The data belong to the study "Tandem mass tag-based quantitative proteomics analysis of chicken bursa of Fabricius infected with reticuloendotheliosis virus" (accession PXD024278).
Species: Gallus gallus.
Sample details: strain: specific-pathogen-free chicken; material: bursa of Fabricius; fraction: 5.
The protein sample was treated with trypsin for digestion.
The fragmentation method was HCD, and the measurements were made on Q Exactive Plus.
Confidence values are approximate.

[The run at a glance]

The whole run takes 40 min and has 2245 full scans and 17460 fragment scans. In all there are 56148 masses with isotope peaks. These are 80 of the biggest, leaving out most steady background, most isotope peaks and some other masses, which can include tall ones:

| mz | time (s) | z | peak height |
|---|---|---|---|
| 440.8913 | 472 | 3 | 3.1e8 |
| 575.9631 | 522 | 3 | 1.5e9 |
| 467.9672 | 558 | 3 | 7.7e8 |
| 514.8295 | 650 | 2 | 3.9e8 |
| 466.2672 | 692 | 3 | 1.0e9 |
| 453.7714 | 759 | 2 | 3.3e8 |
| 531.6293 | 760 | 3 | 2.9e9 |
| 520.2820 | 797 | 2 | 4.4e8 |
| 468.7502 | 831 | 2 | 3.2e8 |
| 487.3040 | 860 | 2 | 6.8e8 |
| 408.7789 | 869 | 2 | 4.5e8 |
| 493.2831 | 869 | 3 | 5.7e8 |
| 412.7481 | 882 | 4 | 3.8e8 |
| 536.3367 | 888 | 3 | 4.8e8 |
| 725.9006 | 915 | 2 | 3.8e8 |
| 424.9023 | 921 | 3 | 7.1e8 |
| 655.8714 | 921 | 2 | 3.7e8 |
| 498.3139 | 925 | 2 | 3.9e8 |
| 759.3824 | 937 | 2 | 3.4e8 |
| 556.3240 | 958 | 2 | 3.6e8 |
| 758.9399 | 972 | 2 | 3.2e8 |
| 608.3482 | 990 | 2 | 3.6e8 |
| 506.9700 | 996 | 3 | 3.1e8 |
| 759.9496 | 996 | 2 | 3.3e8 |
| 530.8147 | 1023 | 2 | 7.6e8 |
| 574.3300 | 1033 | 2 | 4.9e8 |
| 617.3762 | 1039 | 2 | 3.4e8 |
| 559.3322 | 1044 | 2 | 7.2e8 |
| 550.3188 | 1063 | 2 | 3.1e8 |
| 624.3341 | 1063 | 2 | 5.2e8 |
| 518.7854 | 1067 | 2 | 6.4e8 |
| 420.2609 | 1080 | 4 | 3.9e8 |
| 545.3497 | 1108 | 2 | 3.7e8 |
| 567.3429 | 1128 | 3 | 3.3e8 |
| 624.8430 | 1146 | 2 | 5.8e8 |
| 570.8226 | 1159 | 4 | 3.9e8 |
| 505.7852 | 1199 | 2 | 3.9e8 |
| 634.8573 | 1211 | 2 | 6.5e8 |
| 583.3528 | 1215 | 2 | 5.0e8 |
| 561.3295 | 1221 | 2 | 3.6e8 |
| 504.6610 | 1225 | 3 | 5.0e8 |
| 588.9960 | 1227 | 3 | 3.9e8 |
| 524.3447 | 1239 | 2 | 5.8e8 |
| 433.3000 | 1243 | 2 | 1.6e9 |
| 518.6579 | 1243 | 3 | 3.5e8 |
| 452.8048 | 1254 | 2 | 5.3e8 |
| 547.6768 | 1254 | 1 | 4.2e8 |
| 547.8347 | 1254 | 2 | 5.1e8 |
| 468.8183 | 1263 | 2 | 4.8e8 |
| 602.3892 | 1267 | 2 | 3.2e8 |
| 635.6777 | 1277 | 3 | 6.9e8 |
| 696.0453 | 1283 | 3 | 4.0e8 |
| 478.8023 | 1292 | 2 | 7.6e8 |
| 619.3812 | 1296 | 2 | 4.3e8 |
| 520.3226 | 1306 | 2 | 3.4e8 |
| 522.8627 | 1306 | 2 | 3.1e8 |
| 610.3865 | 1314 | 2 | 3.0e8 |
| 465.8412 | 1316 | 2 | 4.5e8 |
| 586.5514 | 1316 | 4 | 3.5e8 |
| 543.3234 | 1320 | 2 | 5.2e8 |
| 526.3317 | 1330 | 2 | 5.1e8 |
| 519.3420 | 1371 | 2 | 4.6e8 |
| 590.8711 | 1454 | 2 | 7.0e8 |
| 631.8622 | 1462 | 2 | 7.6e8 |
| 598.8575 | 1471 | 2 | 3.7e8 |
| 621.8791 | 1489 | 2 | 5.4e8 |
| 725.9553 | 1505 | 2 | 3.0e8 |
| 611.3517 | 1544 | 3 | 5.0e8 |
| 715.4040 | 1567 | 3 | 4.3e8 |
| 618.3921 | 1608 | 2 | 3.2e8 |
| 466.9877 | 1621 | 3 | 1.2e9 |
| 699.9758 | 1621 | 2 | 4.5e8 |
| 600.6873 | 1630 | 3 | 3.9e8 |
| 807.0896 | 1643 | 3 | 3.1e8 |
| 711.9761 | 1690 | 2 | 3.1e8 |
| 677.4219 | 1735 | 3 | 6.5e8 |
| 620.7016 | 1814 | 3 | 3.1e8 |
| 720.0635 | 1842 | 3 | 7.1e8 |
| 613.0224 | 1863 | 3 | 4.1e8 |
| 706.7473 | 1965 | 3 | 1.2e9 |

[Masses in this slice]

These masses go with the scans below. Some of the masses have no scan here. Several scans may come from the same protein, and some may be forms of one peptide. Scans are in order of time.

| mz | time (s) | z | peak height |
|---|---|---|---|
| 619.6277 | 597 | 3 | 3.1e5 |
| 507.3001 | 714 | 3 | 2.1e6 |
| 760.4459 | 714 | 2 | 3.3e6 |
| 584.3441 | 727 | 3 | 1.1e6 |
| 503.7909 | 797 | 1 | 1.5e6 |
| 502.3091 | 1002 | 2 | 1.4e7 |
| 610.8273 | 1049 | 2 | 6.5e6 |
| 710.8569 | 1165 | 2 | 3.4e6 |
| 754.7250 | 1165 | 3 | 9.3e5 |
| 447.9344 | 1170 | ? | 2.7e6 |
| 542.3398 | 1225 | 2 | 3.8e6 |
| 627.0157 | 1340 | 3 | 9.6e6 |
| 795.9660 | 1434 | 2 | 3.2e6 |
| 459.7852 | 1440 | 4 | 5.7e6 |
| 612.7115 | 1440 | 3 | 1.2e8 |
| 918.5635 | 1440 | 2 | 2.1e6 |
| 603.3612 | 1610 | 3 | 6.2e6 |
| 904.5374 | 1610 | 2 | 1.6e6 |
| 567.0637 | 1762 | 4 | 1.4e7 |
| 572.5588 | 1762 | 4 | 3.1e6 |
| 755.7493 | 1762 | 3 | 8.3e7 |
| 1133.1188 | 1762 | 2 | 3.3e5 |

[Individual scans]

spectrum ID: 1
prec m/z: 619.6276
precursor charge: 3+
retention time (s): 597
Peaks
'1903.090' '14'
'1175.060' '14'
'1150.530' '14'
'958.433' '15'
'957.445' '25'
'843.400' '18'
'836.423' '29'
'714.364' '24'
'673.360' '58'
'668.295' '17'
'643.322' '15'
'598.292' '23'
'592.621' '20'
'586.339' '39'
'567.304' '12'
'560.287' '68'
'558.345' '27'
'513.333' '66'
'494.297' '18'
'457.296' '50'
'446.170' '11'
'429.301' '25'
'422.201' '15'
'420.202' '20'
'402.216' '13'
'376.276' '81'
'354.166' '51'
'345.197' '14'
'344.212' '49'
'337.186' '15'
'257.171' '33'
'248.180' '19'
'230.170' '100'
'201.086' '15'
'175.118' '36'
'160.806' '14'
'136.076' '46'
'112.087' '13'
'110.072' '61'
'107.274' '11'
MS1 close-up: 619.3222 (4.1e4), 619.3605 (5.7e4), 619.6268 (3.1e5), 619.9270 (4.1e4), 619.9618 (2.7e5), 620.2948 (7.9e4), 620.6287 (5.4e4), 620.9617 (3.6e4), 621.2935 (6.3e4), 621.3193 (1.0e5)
Fragment assignments: y1 +K[TMT6plex] (376.276); y2 +H (513.333); y2 2+ (257.171); y3 +C[Carbamidomethyl] (673.360); y3 2+ (337.186); y4 +Y (836.423); b1 +[TMT6plex]-D (345.197); b3 +TN (560.287); b4-CH4SO (643.322); b5-CH4SO (714.364); b6-CH4SO (843.400); b7-CH4SO (957.445); parent-CH4SO 3+ (598.292); internal AE (201.086); immonium H (110.072); immonium Y (136.076); tag ion (230.170)
Top candidate: [TMT6plex]-DTNM[Oxidation]AENYC[Carbamidomethyl]HK[TMT6plex]
Estimated confidence: 99%
Source protein: VPS39 subunit of HOPS complex (VPS39, A0A8V0ZEY6)

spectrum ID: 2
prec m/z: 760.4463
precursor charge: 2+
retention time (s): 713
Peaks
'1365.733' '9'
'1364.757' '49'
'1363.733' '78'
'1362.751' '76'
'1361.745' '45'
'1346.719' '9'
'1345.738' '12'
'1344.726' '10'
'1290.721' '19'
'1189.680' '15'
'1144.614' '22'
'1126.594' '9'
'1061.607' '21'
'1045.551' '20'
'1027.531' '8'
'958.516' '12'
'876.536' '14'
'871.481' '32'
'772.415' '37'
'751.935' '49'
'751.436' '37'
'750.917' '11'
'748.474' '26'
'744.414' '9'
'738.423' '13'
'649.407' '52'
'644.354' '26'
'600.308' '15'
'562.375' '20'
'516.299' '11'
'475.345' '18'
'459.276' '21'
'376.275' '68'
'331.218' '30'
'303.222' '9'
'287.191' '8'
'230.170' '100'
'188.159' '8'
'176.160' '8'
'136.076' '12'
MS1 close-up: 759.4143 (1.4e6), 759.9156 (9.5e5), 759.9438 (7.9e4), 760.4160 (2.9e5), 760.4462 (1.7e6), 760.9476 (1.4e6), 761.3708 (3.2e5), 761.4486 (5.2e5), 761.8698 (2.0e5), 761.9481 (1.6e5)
Fragment assignments: y1 +K[TMT6plex] (376.275); y2 +V (475.345); y3 +S (562.375); y4 +S (649.407); y5 +V (748.474); y6 +Q (876.536); y8 +GQ (1061.607); y9 +Q (1189.680); b1 +[TMT6plex]-T (331.218); b2 +Q (459.276); b3 +G (516.299); b4 +Q (644.354); b5 +Q (772.415); b6 +V (871.481); b7 +S (958.516); b8 +S (1045.551); b9 +V (1144.614); b8-H2O (1027.531); b9-H2O (1126.594); a1 (303.222); parent-H2O 2+ (751.436); parent-NH3 2+ (751.935); tag ion (230.170)
Top candidate: [TMT6plex]-TQGQQVSSVK[TMT6plex]
Estimated confidence: 99%
Source protein: Enhancer of mRNA-decapping protein 3 (EDC3, Q5ZLS2)

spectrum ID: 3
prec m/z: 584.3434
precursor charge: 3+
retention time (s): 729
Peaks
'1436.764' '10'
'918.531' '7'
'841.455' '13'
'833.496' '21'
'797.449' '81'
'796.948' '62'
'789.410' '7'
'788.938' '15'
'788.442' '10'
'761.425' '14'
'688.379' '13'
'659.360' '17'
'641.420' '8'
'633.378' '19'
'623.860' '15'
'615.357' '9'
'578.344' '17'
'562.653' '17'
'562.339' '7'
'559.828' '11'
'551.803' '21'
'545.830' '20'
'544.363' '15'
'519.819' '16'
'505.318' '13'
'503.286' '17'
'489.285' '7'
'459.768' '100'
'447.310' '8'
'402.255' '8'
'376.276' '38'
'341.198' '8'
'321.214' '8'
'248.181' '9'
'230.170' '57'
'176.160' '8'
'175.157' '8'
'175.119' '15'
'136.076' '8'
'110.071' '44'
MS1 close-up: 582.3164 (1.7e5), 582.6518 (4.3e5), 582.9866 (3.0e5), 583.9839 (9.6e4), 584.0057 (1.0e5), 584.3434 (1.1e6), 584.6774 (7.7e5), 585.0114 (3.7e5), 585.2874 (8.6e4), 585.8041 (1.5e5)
Fragment assignments: y1 +K[TMT6plex] (376.276); y2 +E (505.318); y3 +Q (633.378); y5 +SI (833.496); b3 2+ +[TMT6plex]-SK[TMT6plex]E (402.255); b4 +D (918.531); b4 2+ (459.768); b5 2+ +S (503.286); b6 2+ +I (559.828); b7 2+ +Q (623.860); b8 2+ +E (688.379); parent-H2O 3+ (578.344); tag ion (230.170)
Top candidate: [TMT6plex]-SK[TMT6plex]EDSIQEK[TMT6plex]
Estimated confidence: 99%
Source protein: Tyrosine-protein kinase (HCK, A0A8V0YLF4)

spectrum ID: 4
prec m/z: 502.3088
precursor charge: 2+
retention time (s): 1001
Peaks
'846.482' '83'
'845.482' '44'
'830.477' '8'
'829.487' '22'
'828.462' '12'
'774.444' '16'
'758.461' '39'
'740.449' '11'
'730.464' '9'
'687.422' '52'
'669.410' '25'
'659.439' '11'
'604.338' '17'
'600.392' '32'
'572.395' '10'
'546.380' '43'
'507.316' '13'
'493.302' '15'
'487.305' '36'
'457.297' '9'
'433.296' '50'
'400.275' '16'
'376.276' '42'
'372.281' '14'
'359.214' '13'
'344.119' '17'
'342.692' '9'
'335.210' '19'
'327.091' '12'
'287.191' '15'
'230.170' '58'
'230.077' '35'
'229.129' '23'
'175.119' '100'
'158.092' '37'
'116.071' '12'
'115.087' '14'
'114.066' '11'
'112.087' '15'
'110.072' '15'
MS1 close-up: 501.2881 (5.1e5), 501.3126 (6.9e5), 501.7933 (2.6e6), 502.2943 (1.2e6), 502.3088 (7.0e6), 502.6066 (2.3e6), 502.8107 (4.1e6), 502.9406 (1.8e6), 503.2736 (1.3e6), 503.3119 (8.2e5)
Fragment assignments: y1 +R (175.119); y6 (604.338); y7 2+ +L (359.214); b1 +[TMT6plex]-G (287.191); b2 +L (400.275); b3 +S (487.305); b4 +L (600.392); b5 +S (687.422); b6 +A (758.461); b7 +A (829.487); y1-NH3 (158.092); y2-NH3 (229.129); b5-H2O (669.410); b6-H2O (740.449); a2 (372.281); a4 (572.395); a6 (730.464); parent-H2O 2+ (493.302); immonium R-NH3 (112.087); tag ion (230.170)
Top candidate: [TMT6plex]-GLSLSAAR
Estimated confidence: 99%
Source protein: Solute carrier family 12 member 4 (SLC12A4, A0A3Q2U2M5)

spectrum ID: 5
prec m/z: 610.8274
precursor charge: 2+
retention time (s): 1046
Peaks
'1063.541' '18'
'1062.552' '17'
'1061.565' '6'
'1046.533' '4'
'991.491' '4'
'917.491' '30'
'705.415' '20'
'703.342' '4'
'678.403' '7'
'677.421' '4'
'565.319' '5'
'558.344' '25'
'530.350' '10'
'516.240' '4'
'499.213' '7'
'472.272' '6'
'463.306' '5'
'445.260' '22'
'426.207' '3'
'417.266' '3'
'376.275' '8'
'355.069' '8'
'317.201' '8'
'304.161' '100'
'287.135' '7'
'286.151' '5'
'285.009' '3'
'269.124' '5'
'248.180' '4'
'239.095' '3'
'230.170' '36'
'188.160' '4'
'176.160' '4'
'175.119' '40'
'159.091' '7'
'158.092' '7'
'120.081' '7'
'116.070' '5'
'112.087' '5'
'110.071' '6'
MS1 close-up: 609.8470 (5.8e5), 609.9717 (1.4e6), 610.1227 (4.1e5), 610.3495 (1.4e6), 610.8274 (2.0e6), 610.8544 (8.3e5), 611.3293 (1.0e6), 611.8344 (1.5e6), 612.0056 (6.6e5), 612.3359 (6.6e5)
Fragment assignments: y1 +R (175.119); y2 +E (304.161); y4 +PD (516.240); b1 +[TMT6plex]-S (317.201); b2 +Q (445.260); b3 +I (558.344); b4 +F (705.415); b6 +PD (917.491); b7 +E (1046.533); y1-NH3 (158.092); y2-H2O (286.151); y2-NH3 (287.135); y4-NH3 (499.213); a2 (417.266); a3 (530.350); a4 (677.421); immonium R-NH3 (112.087); immonium F (120.081); tag ion (230.170)
Top candidate: [TMT6plex]-SQIFPDER
Estimated confidence: 99%
Source protein: Tubulin-specific chaperone E (TBCE, A0A8V0Y246)

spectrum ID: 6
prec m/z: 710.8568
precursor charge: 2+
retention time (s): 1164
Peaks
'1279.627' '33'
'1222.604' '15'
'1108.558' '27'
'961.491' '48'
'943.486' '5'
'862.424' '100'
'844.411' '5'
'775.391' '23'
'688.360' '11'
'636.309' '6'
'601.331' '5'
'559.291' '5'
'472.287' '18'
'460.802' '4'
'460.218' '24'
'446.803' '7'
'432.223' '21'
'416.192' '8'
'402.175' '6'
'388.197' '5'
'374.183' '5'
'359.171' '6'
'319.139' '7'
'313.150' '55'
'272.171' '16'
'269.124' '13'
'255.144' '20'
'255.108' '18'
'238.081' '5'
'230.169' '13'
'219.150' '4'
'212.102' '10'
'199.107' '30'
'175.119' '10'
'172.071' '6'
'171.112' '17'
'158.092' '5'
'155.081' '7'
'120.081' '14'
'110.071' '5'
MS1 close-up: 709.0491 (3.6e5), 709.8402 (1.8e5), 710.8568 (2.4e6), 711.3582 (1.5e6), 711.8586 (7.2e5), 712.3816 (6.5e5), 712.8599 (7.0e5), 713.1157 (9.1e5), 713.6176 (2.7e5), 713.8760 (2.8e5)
Fragment assignments: -
Top candidate: not identified

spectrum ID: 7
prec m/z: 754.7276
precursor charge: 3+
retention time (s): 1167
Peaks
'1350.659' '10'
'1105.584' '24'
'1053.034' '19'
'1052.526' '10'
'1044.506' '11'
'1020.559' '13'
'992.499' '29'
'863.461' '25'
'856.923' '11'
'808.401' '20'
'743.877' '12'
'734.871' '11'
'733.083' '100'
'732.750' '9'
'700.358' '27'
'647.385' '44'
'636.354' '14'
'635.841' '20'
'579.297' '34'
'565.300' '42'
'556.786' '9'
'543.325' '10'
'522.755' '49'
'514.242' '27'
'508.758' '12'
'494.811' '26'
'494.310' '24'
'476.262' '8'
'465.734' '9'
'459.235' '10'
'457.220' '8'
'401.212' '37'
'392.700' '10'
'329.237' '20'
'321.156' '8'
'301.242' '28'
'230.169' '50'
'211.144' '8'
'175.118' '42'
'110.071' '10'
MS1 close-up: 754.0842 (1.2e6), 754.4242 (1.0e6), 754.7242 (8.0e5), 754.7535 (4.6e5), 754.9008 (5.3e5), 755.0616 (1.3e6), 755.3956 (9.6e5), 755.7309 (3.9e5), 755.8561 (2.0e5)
Fragment assignments: y1 +R (175.118); y5 (647.385); y7 +SE (863.461); y8 +E (992.499); y9 +L (1105.584); b4 2+ (401.212); b5 2+ +E (465.734); b6 +N (1044.506); b6 2+ (522.755); b7 2+ +I (579.297); b8 2+ +L (635.841); b9 2+ +E (700.358); b10 2+ +S (743.877); b11 2+ +E (808.401); b12 2+ +P (856.923); y2-NH3 (321.156); b4-NH3 2+ (392.700); b5-NH3 2+ (457.220); b6-NH3 2+ (514.242); b10-H2O 2+ (734.871); internal PI (211.144); immonium H (110.071); tag ion (230.169)
Top candidate: [TMT6plex]-YRHDENILESEPIVYR
Estimated confidence: 99%
Source protein: Enhancer of mRNA-decapping protein 3 (EDC3, Q5ZLS2)

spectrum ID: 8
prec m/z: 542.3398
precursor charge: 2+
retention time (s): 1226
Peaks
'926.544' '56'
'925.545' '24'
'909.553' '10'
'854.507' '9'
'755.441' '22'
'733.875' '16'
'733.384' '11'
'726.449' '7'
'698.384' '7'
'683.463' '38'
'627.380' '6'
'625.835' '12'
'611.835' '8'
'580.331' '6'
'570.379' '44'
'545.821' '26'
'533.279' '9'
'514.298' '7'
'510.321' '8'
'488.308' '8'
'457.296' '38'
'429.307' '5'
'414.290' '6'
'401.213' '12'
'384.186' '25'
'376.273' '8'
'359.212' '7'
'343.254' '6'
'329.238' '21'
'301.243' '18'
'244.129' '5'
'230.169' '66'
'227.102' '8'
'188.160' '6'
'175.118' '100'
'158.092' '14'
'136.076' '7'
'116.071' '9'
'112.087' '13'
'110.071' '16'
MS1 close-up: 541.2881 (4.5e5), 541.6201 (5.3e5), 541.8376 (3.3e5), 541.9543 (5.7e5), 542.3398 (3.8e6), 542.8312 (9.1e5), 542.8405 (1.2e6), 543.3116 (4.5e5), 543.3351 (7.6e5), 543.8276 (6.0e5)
Fragment assignments: y1 +R (175.118); y3 +PE (401.213); y4 +L (514.298); y5 +I (627.380); y6 +Q (755.441); b1 +[TMT6plex]-V (329.238); b2 +Q (457.296); b3 +I (570.379); b4 +L (683.463); b6 +PE (909.553); y1-NH3 (158.092); y3-NH3 (384.186); a1 (301.243); internal PE (227.102); immonium R-NH3 (112.087); tag ion (230.169)
Top candidate: [TMT6plex]-VQILPER
Estimated confidence: 98%
Source protein: Protein cereblon (CRBN, P0CF65)

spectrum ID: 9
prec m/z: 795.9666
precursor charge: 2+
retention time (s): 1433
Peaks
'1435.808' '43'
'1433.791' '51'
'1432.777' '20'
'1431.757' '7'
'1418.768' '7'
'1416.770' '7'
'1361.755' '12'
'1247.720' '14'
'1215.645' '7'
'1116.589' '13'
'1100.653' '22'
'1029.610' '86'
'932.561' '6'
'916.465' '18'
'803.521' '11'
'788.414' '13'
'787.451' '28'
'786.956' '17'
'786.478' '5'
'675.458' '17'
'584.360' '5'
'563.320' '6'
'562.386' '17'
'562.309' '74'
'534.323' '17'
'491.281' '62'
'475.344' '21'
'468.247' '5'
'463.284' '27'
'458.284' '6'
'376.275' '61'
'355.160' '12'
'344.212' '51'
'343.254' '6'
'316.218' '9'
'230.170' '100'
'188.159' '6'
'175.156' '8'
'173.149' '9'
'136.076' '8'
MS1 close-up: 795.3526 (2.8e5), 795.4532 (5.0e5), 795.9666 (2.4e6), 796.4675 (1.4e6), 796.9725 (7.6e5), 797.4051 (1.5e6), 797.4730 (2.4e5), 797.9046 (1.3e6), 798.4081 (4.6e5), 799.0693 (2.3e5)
Fragment assignments: y1 +K[TMT6plex] (376.275); y2 +V (475.344); y4 +LS (675.458); y5 +Q (803.521); y6 +E (932.561); y7 +P (1029.610); y8 +A (1100.653); y9 +F (1247.720); b1 +[TMT6plex]-N (344.212); b2 +F (491.281); b5 +APE (788.414); b6 +Q (916.465); b8 +LS (1116.589); b9 +V (1215.645); a1 (316.218); a2 (463.284); a3 (534.323); parent-H2O 2+ (786.956); parent-NH3 2+ (787.451); internal PEQ (355.160); internal PEQL (468.247); tag ion (230.170)
Top candidate: [TMT6plex]-NFAPEQLSVK[TMT6plex]
Estimated confidence: 99%
Source protein: Heat shock protein family B (small) member 9 (HSPB9, A0A8V0ZV34)

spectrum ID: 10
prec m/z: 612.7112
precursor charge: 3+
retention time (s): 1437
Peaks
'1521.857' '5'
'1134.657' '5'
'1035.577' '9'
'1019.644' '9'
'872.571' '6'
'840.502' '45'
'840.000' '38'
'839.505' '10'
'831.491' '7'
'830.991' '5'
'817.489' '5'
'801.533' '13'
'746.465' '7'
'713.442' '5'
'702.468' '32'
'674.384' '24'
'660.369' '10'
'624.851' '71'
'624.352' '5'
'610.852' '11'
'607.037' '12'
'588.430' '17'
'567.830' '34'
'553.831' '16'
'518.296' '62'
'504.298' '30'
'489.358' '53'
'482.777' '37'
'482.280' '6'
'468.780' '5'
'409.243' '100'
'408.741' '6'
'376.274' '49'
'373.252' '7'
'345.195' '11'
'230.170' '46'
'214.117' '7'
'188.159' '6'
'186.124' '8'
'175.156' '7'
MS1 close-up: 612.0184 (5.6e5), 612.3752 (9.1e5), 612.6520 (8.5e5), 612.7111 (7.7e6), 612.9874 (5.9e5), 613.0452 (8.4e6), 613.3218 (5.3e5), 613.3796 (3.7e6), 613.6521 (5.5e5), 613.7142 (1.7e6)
Fragment assignments: y1 +K[TMT6plex] (376.274); y2 +I (489.358); y3 +V (588.430); y5 +VN (801.533); y6 +A (872.571); y7 +F (1019.644); y9 2+ +K[TMT6plex]D (746.465); b1 +[TMT6plex]-D (345.195); b3 2+ +K[TMT6plex]D (409.243); b4 2+ +F (482.777); b5 +A (1035.577); b5 2+ (518.296); b6 +V (1134.657); b6 2+ (567.830); b7 2+ +N (624.851); b8 2+ +V (674.384); parent-NH3 3+ (607.037); internal VN-CO (186.124); internal VN (214.117); tag ion (230.170)
Top candidate: [TMT6plex]-DK[TMT6plex]DFAVNVIK[TMT6plex]
Estimated confidence: 99%
Source protein: inorganic diphosphatase (PPA1, A0A8V0ZLD1)

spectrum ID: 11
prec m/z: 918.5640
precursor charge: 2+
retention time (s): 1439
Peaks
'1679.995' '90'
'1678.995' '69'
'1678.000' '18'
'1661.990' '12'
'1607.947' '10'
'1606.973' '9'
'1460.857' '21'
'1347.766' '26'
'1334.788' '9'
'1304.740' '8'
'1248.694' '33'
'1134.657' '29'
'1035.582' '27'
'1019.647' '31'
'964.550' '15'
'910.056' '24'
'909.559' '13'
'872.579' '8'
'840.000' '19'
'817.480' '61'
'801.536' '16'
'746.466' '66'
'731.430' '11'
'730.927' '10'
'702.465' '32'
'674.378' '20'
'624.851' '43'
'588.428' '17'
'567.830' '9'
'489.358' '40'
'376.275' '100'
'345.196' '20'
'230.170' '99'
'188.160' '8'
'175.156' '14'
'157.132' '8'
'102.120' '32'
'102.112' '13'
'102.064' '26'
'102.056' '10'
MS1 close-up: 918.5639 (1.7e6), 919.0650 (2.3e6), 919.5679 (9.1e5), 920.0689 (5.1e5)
The same neutral mass as scan 10, in a different charge state and at about the same time. Recurring here: that scan's b8 2+, y1, y2, y3, y5, y6, y7 and y9 2+.
Fragment assignments: y1 +K[TMT6plex] (376.275); y2 +I (489.358); y3 +V (588.428); y5 +VN (801.536); y6 +A (872.579); y7 +F (1019.647); y9 2+ +K[TMT6plex]D (746.466); b1 +[TMT6plex]-D (345.196); b3 +K[TMT6plex]D (817.480); b4 +F (964.550); b5 +A (1035.582); b6 +V (1134.657); b6 2+ (567.830); b7 +N (1248.694); b7 2+ (624.851); b8 +V (1347.766); b8 2+ (674.378); b9 +I (1460.857); b9 2+ (730.927); parent-H2O 2+ (909.559); parent-NH3 2+ (910.056); tag ion (230.170); b9 2+ isotope (731.430)
Top candidate: [TMT6plex]-DK[TMT6plex]DFAVNVIK[TMT6plex]
Estimated confidence: 99%
Source protein: inorganic diphosphatase (PPA1, A0A8V0ZLD1)

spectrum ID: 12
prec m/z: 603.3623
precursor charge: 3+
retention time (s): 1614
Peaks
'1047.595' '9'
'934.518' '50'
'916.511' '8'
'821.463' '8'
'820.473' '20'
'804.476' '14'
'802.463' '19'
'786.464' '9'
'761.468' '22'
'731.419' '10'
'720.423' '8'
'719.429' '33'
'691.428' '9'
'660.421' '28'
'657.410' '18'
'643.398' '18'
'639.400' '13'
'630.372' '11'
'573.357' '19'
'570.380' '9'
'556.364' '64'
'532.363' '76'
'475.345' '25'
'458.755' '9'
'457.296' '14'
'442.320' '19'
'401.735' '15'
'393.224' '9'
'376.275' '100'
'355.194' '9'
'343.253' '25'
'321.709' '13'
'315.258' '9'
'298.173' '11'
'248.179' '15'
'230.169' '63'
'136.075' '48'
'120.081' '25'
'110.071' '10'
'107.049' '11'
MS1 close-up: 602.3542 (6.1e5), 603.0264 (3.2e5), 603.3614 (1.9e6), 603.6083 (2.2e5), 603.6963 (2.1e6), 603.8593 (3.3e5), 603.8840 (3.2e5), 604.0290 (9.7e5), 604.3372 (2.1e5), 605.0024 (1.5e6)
Fragment assignments: y1 +K[TMT6plex] (376.275); y2 +V (475.345); y3 +G (532.363); y4 +Q (660.421); y5 +T (761.468); b1 +[TMT6plex]-L (343.253); b2 +V (442.320); b3 +N (556.364); b4 +Y (719.429); b5 +T (820.473); b6 +N (934.518); b7 +L (1047.595); y4-NH3 (643.398); b5-H2O (802.463); b6-H2O (916.511); a1 (315.258); a4 (691.428); immonium Y (136.075); tag ion (230.169)
Top candidate: [TMT6plex]-LVNYTNLTQGVK[TMT6plex]
Estimated confidence: 99%
Source protein: Solute carrier family 12 member 4 (SLC12A4, A0A3Q2U2M5)

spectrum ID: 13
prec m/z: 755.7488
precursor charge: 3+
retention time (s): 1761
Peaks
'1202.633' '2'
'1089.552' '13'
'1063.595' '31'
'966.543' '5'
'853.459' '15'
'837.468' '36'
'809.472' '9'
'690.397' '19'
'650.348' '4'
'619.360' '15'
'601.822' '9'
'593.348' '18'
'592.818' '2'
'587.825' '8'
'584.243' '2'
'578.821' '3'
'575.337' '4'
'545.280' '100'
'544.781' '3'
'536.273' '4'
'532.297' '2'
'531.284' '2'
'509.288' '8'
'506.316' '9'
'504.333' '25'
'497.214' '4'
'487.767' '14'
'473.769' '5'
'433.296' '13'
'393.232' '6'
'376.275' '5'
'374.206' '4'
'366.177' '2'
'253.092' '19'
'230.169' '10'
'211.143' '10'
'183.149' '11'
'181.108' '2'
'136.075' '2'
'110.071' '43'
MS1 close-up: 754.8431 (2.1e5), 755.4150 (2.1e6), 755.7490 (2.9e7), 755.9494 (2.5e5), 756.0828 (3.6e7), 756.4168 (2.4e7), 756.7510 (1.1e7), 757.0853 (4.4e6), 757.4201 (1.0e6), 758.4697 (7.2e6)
Fragment assignments: y1 +K[TMT6plex] (376.275); y2 +G (433.296); y3 +A (504.333); y4 +D (619.360); y6 +YA (853.459); y7 +L (966.543); y8 +P (1063.595); y8 2+ (532.297); b1 +[TMT6plex]-Y (393.232); b2 +I (506.316); b3 +S (593.348); b4 +P (690.397); b5 +F (837.468); b6 2+ +H (487.767); b7 +D (1089.552); b7 2+ (545.280); b8 +I (1202.633); b8 2+ (601.822); b9 2+ +P (650.348); b3-H2O (575.337); b7-H2O 2+ (536.273); b8-H2O 2+ (592.818); a5 (809.472); internal IP-CO (183.149); internal IP (211.143); internal HD (253.092); internal HDI (366.177); internal PLY (374.206); internal PFHD (497.214); immonium H (110.071); immonium Y (136.075); tag ion (230.169)
Top candidate: [TMT6plex]-YISPFHDIPLYADAGK[TMT6plex]
Estimated confidence: 99%
Source protein: inorganic diphosphatase (PPA1, A0A8V0ZLD1)

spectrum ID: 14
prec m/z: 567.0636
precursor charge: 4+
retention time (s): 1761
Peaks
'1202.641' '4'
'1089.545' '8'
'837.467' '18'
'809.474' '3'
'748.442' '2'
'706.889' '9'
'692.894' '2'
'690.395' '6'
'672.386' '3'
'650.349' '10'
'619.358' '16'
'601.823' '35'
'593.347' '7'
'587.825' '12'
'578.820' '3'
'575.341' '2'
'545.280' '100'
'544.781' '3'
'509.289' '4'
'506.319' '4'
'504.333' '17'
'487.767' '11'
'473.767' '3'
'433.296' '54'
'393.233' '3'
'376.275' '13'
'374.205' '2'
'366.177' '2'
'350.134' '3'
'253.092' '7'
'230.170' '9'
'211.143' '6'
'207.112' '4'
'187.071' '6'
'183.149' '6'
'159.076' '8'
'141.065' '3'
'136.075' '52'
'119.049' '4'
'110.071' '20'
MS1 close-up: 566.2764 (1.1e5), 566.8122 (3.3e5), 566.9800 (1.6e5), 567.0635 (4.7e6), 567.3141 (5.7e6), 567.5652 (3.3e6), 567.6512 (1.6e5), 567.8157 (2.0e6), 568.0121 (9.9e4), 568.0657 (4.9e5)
Same neutral mass as scan 13, in a different charge state and at about the same time. Shared peaks include scan 13's b7 2+, b8, b8 2+, b9 2+, y1, y2, y3 and y4.
Fragment assignments: y1 +K[TMT6plex] (376.275); y2 +G (433.296); y3 +A (504.333); y4 +D (619.358); b1 +[TMT6plex]-Y (393.233); b2 +I (506.319); b3 +S (593.347); b4 +P (690.395); b5 +F (837.467); b6 2+ +H (487.767); b7 +D (1089.545); b7 2+ (545.280); b8 +I (1202.641); b8 2+ (601.823); b9 2+ +P (650.349); b10 2+ +L (706.889); b3-H2O (575.341); b4-H2O (672.386); a5 (809.474); internal AD-CO (159.076); internal IP-CO (183.149); internal AD (187.071); internal IP (211.143); internal HD (253.092); internal YAD (350.134); internal HDI (366.177); internal PLY (374.205); immonium H (110.071); immonium Y (136.075); tag ion (230.170)
Top candidate: [TMT6plex]-YISPFHDIPLYADAGK[TMT6plex]
Estimated confidence: 99%
Source protein: inorganic diphosphatase (PPA1, A0A8V0ZLD1)

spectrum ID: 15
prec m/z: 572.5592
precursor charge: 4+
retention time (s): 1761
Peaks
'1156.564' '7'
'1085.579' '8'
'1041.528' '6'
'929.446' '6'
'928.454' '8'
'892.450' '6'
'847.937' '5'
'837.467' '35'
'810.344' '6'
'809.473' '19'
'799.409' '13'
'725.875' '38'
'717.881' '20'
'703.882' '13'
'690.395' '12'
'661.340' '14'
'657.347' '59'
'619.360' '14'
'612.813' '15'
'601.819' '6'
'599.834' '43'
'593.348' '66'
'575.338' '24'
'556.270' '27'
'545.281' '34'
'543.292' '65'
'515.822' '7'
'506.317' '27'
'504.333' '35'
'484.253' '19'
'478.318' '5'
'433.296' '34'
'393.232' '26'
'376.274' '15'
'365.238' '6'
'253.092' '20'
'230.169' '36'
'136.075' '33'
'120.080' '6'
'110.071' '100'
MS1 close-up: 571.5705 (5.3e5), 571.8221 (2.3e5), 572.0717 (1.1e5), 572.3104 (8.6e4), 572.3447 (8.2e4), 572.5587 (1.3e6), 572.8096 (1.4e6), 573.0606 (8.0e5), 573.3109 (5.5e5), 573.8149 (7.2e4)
Fragment assignments: -
Top candidate: unidentified

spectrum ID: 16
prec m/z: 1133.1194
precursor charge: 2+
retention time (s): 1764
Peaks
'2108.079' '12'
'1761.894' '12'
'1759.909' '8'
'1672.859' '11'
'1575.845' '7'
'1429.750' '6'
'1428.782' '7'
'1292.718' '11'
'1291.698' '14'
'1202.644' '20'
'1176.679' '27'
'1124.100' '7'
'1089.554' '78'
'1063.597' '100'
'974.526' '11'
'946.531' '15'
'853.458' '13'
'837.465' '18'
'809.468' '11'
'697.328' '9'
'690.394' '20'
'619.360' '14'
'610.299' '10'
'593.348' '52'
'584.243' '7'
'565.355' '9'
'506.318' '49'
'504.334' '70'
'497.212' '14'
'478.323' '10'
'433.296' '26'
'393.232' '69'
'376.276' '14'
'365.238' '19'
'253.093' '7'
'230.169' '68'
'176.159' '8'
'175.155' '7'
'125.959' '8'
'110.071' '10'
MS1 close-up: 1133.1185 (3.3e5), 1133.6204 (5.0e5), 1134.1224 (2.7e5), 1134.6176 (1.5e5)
The same neutral mass as scan 13, in a different charge state and at about the same time. Shared peaks include scan 13's b7, b8, y1, y2, y3, y4, y6 and y8.
Fragment assignments: y1 +K[TMT6plex] (376.276); y2 +G (433.296); y3 +A (504.334); y4 +D (619.360); y6 +YA (853.458); y8 +PL (1063.597); y9 +I (1176.679); y10 +D (1291.698); y11 +H (1428.782); y13 +PF (1672.859); y14 +S (1759.909); b1 +[TMT6plex]-Y (393.232); b2 +I (506.318); b3 +S (593.348); b4 +P (690.394); b5 +F (837.465); b6 +H (974.526); b7 +D (1089.554); b8 +I (1202.644); b11 +PLY (1575.845); b13 +AD (1761.894); a1 (365.238); a2 (478.323); a3 (565.355); a5 (809.468); a6 (946.531); parent-H2O 2+ (1124.100); internal HD (253.093); internal PFHD (497.212); internal PFHDI (610.299); immonium H (110.071); tag ion (230.169)
Top candidate: [TMT6plex]-YISPFHDIPLYADAGK[TMT6plex]
Estimated confidence: 99%
Source protein: inorganic diphosphatase (PPA1, A0A8V0ZLD1)

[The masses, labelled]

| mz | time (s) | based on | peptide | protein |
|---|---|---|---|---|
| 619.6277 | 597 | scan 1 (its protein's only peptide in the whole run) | [TMT6plex]-DTNM[Oxidation]AENYC[Carbamidomethyl]HK[TMT6plex] | VPS39 (rests on one peptide) |
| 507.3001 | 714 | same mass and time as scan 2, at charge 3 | [TMT6plex]-TQGQQVSSVK[TMT6plex] | EDC3 |
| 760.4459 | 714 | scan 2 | [TMT6plex]-TQGQQVSSVK[TMT6plex] | EDC3 |
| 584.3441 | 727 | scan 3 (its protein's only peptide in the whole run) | [TMT6plex]-SK[TMT6plex]EDSIQEK[TMT6plex] | HCK (rests on one peptide) |
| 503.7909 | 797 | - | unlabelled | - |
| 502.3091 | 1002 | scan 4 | [TMT6plex]-GLSLSAAR | SLC12A4 |
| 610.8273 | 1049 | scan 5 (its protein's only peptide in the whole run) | [TMT6plex]-SQIFPDER | TBCE (rests on one peptide) |
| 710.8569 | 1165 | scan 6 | unlabelled | - |
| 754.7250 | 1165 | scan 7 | [TMT6plex]-YRHDENILESEPIVYR | EDC3 |
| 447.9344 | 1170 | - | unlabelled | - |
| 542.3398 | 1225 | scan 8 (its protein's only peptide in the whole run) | [TMT6plex]-VQILPER | CRBN (rests on one peptide) |
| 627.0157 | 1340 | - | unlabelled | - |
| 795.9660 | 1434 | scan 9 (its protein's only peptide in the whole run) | [TMT6plex]-NFAPEQLSVK[TMT6plex] | HSPB9 (rests on one peptide) |
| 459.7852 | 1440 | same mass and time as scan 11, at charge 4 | [TMT6plex]-DK[TMT6plex]DFAVNVIK[TMT6plex] | PPA1 |
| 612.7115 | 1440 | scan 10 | [TMT6plex]-DK[TMT6plex]DFAVNVIK[TMT6plex] | PPA1 |
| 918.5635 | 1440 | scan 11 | [TMT6plex]-DK[TMT6plex]DFAVNVIK[TMT6plex] | PPA1 |
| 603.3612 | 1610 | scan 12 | [TMT6plex]-LVNYTNLTQGVK[TMT6plex] | SLC12A4 |
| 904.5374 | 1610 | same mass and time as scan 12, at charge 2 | [TMT6plex]-LVNYTNLTQGVK[TMT6plex] | SLC12A4 |
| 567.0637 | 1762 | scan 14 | [TMT6plex]-YISPFHDIPLYADAGK[TMT6plex] | PPA1 |
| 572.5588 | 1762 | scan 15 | unlabelled | - |
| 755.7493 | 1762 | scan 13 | [TMT6plex]-YISPFHDIPLYADAGK[TMT6plex] | PPA1 |
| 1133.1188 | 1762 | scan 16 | [TMT6plex]-YISPFHDIPLYADAGK[TMT6plex] | PPA1 |

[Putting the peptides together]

- Scans 2 and 7: 2 peptides of Enhancer of mRNA-decapping protein 3 (EDC3, Q5ZLS2). These scans cover residues 242-257 and 386-395 of its 506 residues.
- Scans 4 and 12: 2 peptides of Solute carrier family 12 member 4 (SLC12A4, A0A3Q2U2M5). These scans cover residues 139-150 and 720-727 of its 1160 residues.
- Scans 10, 11, 13, 14 and 16: 2 peptides of inorganic diphosphatase (PPA1, A0A8V0ZLD1). These scans cover residues 28-43 and 214-223 of its 339 residues.